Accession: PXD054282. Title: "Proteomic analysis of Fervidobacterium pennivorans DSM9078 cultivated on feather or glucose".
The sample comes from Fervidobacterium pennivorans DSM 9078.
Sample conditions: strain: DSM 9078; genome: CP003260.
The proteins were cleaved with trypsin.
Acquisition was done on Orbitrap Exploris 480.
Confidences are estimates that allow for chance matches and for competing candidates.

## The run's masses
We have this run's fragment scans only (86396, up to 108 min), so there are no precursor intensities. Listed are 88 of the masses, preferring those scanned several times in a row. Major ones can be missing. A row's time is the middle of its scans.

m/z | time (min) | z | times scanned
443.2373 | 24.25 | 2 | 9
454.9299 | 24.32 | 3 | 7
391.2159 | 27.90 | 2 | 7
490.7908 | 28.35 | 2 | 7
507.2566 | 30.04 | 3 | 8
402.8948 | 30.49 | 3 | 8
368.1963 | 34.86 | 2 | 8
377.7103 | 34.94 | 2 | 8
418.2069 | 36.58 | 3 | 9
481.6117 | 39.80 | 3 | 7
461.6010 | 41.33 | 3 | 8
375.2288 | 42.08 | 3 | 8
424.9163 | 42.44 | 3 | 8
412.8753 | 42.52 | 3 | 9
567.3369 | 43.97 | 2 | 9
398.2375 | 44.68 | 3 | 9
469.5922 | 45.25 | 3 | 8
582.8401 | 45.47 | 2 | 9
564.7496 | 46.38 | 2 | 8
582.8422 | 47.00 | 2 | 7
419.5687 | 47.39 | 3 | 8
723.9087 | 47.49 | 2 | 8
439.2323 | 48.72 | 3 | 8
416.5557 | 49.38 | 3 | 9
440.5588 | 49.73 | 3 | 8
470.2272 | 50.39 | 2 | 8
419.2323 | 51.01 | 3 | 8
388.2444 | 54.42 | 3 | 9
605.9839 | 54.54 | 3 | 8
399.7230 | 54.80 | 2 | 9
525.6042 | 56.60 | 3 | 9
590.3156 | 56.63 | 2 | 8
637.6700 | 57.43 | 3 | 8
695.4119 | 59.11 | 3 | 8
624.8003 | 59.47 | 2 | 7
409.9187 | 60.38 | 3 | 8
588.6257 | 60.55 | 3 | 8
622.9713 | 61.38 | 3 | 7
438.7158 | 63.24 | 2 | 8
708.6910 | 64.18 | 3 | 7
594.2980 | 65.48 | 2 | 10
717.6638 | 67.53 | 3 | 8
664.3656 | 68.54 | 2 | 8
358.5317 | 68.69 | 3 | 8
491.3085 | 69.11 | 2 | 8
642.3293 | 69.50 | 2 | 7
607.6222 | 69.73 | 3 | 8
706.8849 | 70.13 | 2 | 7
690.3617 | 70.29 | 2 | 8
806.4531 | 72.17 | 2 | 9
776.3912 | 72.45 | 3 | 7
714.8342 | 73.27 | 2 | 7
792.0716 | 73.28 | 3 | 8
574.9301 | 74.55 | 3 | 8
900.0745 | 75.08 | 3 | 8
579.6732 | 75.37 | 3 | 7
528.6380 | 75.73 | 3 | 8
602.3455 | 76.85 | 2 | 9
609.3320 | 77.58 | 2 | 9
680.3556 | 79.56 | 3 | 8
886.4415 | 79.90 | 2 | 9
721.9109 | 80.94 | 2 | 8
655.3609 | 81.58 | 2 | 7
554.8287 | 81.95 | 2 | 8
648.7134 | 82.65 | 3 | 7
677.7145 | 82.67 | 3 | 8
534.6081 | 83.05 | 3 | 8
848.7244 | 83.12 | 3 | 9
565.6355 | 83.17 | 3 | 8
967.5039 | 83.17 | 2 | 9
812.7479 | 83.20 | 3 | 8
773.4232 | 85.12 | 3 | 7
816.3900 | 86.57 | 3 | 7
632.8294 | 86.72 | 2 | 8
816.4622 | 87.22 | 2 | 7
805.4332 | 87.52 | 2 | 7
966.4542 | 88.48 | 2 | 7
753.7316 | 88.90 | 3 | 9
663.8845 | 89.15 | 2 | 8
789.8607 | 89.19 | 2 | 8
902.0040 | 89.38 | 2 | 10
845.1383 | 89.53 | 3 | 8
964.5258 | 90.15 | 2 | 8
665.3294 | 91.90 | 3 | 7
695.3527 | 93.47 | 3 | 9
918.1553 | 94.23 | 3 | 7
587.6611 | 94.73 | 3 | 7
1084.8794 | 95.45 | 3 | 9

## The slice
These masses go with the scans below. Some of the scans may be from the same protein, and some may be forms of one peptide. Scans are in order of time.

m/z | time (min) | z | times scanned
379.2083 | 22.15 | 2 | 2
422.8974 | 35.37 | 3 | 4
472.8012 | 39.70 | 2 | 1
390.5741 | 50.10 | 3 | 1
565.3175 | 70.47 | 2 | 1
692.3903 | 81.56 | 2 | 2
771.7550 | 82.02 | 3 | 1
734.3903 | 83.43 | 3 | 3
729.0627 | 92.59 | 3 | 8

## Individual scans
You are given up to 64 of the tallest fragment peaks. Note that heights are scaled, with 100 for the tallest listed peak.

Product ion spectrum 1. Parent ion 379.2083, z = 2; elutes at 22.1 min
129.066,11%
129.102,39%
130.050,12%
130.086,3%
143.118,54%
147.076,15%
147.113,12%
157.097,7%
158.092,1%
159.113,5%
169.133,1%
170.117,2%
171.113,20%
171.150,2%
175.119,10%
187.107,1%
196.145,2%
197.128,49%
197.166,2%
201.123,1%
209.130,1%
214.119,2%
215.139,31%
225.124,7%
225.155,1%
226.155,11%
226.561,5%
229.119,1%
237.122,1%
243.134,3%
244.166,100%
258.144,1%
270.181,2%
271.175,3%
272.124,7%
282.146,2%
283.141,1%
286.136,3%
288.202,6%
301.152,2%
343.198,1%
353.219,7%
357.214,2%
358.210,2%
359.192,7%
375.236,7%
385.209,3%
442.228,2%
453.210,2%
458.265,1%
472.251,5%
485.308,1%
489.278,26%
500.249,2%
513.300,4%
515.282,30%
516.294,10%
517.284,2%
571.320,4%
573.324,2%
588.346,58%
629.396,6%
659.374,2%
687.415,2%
Top candidate: EIGVDPK
Match probability: 98%
Alternatives: nothing close
Source protein: Hydrogenase, Fe-only (Ferpe_0862, H9UBT3)
Fragment annotation: y1 147.113, y2 244.166, y3 359.192, y4 458.265, y5 515.282, y5++ 258.144, b2 243.134, y1-H2O 129.102, y1-NH3 130.086, y2-H2O 226.155, b2-H2O 225.124, b3-H2O 282.146, a2 215.139, internal GVD 272.124, internal IGVD 385.209
Probably mixed in: AVVNSIR, charge 2, m/z 379.73; its peaks: b2 171.113, y1 175.119, b3 270.181, y2 288.202, y3 375.236, y4 489.278, y5 588.346, y6 687.415

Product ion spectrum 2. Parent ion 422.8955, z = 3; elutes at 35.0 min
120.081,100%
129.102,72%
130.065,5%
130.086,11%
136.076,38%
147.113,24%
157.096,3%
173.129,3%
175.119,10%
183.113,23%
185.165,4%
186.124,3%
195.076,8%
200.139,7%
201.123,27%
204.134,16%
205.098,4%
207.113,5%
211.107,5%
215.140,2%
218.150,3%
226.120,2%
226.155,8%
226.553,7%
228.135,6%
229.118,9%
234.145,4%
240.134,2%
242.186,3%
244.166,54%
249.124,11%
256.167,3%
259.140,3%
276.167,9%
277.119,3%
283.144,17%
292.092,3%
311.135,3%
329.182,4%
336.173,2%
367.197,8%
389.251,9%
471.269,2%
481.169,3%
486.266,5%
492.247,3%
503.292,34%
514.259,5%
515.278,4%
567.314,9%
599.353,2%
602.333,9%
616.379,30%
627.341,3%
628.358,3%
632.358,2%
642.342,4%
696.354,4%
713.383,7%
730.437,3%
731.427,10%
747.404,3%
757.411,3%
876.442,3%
Compared with scan 1, the neutral mass is about 509.26 Da heavier. Shared peaks include that scan's y1, y2 and y5.
Top candidate: FYAKEIGVDPK
Match probability: 70%
Alternatives: anything else, 30%
Source protein: Hydrogenase, Fe-only (Ferpe_0862, H9UBT3), if the peptide is right
Fragment annotation: y1 147.113, y2 244.166, y5 515.278, y6 628.358, y7 757.411, b2 311.135, y1-H2O 129.102, y1-NH3 130.086, y2-H2O 226.155, a2 283.144, internal AKE 329.182, internal YAKE 492.247, imm. F 120.081, imm. Y 136.076

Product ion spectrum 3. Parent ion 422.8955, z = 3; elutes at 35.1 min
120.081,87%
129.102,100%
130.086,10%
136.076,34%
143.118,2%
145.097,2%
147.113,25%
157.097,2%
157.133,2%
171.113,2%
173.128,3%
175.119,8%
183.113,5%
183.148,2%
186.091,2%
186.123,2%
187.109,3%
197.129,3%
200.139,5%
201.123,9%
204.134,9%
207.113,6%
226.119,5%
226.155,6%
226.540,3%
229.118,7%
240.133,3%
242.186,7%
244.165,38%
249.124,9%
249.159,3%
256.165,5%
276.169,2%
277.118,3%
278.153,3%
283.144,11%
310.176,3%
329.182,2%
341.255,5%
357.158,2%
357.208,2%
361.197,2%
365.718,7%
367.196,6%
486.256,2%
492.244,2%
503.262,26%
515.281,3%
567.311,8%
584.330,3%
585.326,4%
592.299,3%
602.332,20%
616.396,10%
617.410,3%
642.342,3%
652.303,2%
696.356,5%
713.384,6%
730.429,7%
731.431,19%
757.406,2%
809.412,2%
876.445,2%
Relative to scan 1, this peptide measures about 509.26 Da heavier. Shared peaks include that scan's y1, y2 and y5.
Top candidate: FYAKEIGVDPK
Match probability: 60%
Alternatives: anything else, 40%
Source protein: Hydrogenase, Fe-only (Ferpe_0862, H9UBT3), if the peptide is right
Fragment annotation: y1 147.113, y2 244.165, y5 515.281, y7 757.406, b7 809.412, y1-H2O 129.102, y1-NH3 130.086, y2-H2O 226.155, a2 283.144, internal IG-CO 143.118, internal GV 157.097, internal IG 171.113, internal AK 200.139, internal AKE 329.182, internal YAKE 492.244, imm. F 120.081, imm. Y 136.076

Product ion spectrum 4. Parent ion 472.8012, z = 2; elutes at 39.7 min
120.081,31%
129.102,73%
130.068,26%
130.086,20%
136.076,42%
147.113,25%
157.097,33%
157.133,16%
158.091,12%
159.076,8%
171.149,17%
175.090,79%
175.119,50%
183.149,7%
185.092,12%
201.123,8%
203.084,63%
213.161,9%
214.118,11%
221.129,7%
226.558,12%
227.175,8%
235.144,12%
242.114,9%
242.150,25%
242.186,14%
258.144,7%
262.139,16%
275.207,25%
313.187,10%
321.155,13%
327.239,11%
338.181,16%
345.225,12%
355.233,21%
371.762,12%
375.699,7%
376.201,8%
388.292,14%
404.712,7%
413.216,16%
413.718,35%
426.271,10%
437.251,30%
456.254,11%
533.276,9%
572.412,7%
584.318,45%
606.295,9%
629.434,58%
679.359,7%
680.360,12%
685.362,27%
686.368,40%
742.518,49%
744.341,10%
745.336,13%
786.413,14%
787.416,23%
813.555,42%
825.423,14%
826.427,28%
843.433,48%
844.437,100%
Top candidate: MALGAIIKK
Match probability: 99%
Alternatives: nothing close
Source protein: Hydrogenase, Fe-only (Ferpe_0862, H9UBT3)
Fragment annotation: y1 147.113, y2 275.207, y3 388.292, y5 572.412, y6 629.434, y7 742.518, y7++ 371.762, y8 813.555, b2 203.084, y1-H2O 129.102, y1-NH3 130.086, a2 175.090, internal ALG 242.150, internal ALGA 313.187, internal LGAI 355.233

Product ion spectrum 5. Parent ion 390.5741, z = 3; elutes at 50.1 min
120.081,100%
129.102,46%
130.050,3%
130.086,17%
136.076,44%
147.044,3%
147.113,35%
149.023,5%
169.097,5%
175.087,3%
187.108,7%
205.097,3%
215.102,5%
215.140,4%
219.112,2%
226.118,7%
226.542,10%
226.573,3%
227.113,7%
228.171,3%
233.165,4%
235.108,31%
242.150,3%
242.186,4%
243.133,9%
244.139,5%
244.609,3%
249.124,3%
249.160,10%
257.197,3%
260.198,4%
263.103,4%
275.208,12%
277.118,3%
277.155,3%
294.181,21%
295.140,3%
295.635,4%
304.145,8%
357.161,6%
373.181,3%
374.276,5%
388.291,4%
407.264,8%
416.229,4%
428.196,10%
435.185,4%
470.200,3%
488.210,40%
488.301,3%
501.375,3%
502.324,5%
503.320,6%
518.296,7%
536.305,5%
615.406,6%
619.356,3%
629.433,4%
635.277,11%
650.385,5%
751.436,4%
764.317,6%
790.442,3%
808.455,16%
Compared with scan 4, this peptide measures about 225.11 Da heavier. Shared peaks include that scan's y1, y2, y3 and y6. Shifted by that mass: that scan's b2 to 428.196 (b4 here).
Top candidate: PQMALGAIIKK
Match probability: 99%
Alternatives: nothing close
Source protein: Hydrogenase, Fe-only (Ferpe_0862, H9UBT3)
Fragment annotation: y1 147.113, y2 275.208, y3 388.291, y4 501.375, y6 629.433, b2 226.118, b3 357.161, b4 428.196, y1-H2O 129.102, y1-NH3 130.086, y2-H2O 257.197

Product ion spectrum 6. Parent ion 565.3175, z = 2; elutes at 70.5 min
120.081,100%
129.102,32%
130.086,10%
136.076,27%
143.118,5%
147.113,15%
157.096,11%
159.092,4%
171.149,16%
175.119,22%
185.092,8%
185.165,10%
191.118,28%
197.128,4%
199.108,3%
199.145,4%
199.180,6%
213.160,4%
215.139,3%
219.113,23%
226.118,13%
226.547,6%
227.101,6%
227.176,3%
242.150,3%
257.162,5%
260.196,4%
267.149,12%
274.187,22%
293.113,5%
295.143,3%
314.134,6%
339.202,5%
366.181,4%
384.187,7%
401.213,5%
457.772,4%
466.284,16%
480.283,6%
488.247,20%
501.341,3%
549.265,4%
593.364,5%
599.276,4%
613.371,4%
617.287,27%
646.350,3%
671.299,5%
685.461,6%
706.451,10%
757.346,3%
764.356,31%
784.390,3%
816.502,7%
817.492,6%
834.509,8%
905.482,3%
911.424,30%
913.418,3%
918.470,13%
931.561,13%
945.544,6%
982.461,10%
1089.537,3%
Top candidate: SPQ(deam)MALGAIIK
Match probability: 90%
Alternatives: nothing close
Source protein: Hydrogenase, Fe-only (Ferpe_0862, H9UBT3)
Fragment annotation: y1 147.113, y2 260.196, y5 501.341, y7 685.461, y8 816.502, y9 945.544, b2 185.092, b3 314.134, b8 757.346, y1-H2O 129.102, y1-NH3 130.086, a2 157.096

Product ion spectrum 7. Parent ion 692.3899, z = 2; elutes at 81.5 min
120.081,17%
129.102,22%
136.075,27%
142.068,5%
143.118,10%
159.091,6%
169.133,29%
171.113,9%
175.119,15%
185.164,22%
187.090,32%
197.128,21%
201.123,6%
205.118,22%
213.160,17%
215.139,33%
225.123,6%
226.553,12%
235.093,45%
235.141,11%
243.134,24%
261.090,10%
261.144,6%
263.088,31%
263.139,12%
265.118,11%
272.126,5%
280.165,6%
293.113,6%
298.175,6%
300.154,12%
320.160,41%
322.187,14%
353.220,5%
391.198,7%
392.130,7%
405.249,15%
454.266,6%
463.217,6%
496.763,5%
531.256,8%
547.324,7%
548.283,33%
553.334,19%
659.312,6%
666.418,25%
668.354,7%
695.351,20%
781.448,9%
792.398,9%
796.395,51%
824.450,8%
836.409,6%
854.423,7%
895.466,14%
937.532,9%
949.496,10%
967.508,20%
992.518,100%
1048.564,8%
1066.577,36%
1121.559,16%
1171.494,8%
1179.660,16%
Top candidate: EIGVDPKDIVLVS
Match probability: 99%
Alternatives: nothing close
Source protein: Hydrogenase, Fe-only (Ferpe_0862, H9UBT3)
Fragment annotation: y2 205.118, b2 243.134, b3 300.154, b8 854.423, b9 967.508, b10 1066.577, b11 1179.660, b2-H2O 225.123, b8-H2O 836.409, b9-H2O 949.496, b10-H2O 1048.564, a2 215.139

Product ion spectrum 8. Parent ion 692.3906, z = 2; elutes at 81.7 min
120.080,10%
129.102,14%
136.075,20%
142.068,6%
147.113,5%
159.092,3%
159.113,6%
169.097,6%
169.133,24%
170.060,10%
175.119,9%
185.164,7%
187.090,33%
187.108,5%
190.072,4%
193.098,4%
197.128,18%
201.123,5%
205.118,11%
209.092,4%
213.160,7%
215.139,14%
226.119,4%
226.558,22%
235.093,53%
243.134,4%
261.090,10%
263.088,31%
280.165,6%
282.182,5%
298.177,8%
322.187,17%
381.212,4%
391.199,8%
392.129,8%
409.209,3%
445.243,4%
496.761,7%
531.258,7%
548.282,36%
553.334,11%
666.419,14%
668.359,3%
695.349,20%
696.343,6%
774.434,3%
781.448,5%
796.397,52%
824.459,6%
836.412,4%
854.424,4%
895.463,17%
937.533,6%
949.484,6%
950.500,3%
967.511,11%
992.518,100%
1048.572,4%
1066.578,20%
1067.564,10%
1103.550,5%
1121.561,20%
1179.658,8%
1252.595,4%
Same precursor as scan 7 and at about the same time. Recurring here: scan 7's b2, b8, b9, b10, b11 and y2.
Top candidate: EIGVDPKDIVLVS
Match probability: 75%
Alternatives: anything else, 25%
Source protein: Hydrogenase, Fe-only (Ferpe_0862, H9UBT3), if the peptide is right
Fragment annotation: y2 205.118, b2 243.134, b8 854.424, b9 967.511, b10 1066.578, b11 1179.658, y2-H2O 187.108, b4-H2O 381.212, b8-H2O 836.412, b10-H2O 1048.572, a2 215.139

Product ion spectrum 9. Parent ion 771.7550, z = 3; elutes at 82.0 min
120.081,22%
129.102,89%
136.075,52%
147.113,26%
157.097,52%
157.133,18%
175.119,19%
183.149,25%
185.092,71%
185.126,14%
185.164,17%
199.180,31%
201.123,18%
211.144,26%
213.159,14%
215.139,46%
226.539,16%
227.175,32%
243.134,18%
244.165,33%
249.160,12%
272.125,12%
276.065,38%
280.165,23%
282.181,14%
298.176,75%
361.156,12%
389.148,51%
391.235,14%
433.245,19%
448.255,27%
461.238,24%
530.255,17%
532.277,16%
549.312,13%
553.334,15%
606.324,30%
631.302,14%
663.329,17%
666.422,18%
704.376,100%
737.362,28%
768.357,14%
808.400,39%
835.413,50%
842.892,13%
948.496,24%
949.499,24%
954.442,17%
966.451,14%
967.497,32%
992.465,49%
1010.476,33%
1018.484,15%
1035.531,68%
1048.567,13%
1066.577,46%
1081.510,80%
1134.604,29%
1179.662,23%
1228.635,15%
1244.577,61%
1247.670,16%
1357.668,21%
Compared with scan 7, the neutral mass is about 929.48 Da heavier. The peaks in common include scan 7's b2, b10 and b11. Moved by the same mass: scan 7's y2 to 1134.604 (y10 here).
Top candidate: EIGVDPKDIVLVSIMPC(cam)TAKK
Match probability: 90%
Alternatives: nothing close
Source protein: Hydrogenase, Fe-only (Ferpe_0862, H9UBT3)
Fragment annotation: y1 147.113, y6 704.376, y7 835.413, y8 948.496, y9 1035.531, y10 1134.604, b2 243.134, b10 1066.577, b11 1179.662, y1-H2O 129.102, b9-H2O 949.499, b10-H2O 1048.567, a2 215.139, internal GVD 272.125, internal PKDIV 553.334, internal PKDIVL 666.422
Probably mixed in: SPLYAWAM(ox)GTGPFK, charge 2, m/z 771.38; its peaks: b2 185.092, b3 298.176, y3 391.235, y4 448.255, b4 461.238, b5 532.277, y6 606.324, y9 1010.476, y10 1081.510, y11 1244.577, y12 1357.668

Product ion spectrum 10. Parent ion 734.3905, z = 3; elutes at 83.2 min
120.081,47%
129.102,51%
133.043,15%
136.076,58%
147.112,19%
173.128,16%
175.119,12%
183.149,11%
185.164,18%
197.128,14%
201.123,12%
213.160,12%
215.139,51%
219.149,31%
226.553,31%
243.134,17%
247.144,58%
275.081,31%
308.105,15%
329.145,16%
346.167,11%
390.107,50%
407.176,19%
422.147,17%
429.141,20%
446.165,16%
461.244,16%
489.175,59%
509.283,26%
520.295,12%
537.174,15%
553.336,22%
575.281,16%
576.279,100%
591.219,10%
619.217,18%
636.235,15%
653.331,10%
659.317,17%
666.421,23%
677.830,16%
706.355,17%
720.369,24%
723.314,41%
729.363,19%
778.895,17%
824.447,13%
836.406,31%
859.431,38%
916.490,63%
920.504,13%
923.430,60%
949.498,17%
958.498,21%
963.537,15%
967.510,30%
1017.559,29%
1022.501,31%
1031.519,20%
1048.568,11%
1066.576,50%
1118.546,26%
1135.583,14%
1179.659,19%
Against scan 9, the neutral mass is about 112.09 Da lighter. The peaks in common include scan 9's b2, b10, b11 and y1. Shifted by that mass: scan 9's y7 to 723.314 (y6 here), y8 to 836.406 (y7 here), y9 to 923.430 (y8 here), y10 to 1022.501 (y9 here).
Top candidate: EIGVDPKDIVLVSIM(ox)PC(cam)TAK
Match probability: 90%
Alternatives: nothing close
Source protein: Hydrogenase, Fe-only (Ferpe_0862, H9UBT3)
Fragment annotation: y1 147.112, y5 576.279, y6 723.314, y7 836.406, y8 923.430, y9 1022.501, y10 1135.583, b2 243.134, b9 967.510, b10 1066.576, b11 1179.659, y1-H2O 129.102, y2-NH3 201.123, y6-CH4SO 659.317, y8-CH4SO 859.431, y9-CH4SO 958.498, y10-NH3 1118.546, b9-H2O 949.498, b10-H2O 1048.568, a2 215.139, internal PKDIV 553.336, internal PKDIVL 666.421, imm. C(cam) 133.043

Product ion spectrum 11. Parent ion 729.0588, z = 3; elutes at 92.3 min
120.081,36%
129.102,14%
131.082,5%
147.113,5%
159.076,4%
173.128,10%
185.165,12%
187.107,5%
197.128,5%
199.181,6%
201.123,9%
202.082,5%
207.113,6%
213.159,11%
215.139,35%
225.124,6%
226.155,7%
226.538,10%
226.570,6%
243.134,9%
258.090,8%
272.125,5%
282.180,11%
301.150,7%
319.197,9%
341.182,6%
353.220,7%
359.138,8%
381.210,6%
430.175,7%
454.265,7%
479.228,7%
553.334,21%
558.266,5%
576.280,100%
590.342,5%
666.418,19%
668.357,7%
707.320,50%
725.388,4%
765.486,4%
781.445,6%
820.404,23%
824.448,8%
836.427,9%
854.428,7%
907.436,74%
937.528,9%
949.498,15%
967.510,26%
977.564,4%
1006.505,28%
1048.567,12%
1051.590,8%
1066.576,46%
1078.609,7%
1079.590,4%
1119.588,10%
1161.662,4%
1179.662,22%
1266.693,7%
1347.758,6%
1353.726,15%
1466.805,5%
Against scan 10, this peptide measures about 16.00 Da lighter. The peaks in common include scan 10's b2, b9, b10, b11, y1 and y5. Shifted by that mass: that scan's y6 to 707.320, y7 to 820.404, y8 to 907.436, y9 to 1006.505, y10 to 1119.588.
Top candidate: EIGVDPKDIVLVSIMPC(cam)TAK
Match probability: 99%
Alternatives: nothing close
Source protein: Hydrogenase, Fe-only (Ferpe_0862, H9UBT3)
Fragment annotation: y1 147.113, y3 319.197, y4 479.228, y5 576.280, y6 707.320, y7 820.404, y8 907.436, y9 1006.505, y10 1119.588, b2 243.134, b8 854.428, b9 967.510, b10 1066.576, b11 1179.662, y1-H2O 129.102, y2-NH3 201.123, y5-H2O 558.266, b2-H2O 225.124, b4-H2O 381.210, b9-H2O 949.498, b10-H2O 1048.567, b13-H2O 1347.758, a2 215.139, internal IV-CO 185.165, internal VS 187.107, internal IV 213.159, internal PK 226.155, internal PC(cam) 258.090, internal GVD 272.125, internal DPK 341.182, internal PC(cam)T 359.138, internal PC(cam)TA 430.175, internal PKDI 454.265, internal PKDIV 553.334, internal PKDIVL 666.418

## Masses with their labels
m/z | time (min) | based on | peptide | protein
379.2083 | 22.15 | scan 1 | EIGVDPK | Hydrogenase, Fe-only (H9UBT3)
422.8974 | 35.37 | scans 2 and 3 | FYAKEIGVDPK (uncertain) | Hydrogenase, Fe-only (H9UBT3), if the peptide is right
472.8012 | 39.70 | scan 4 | MALGAIIKK | Hydrogenase, Fe-only (H9UBT3)
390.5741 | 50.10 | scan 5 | PQMALGAIIKK | Hydrogenase, Fe-only (H9UBT3)
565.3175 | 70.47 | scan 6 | SPQ(deam)MALGAIIK | Hydrogenase, Fe-only (H9UBT3)
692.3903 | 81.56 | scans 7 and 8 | EIGVDPKDIVLVS | Hydrogenase, Fe-only (H9UBT3)
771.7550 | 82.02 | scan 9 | EIGVDPKDIVLVSIMPC(cam)TAKK | Hydrogenase, Fe-only (H9UBT3)
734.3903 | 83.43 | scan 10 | EIGVDPKDIVLVSIM(ox)PC(cam)TAK | Hydrogenase, Fe-only (H9UBT3)
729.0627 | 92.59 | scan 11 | EIGVDPKDIVLVSIMPC(cam)TAK | Hydrogenase, Fe-only (H9UBT3)

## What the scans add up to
- Scans 1, 4, 5, 6, 7, 9, 10 and 11: 7 peptides of Hydrogenase, Fe-only (Ferpe_0862, H9UBT3). These scans cover residues 319-330 and 335-355 of its 668 residues. Scans 2, 3 and 8 may belong here too.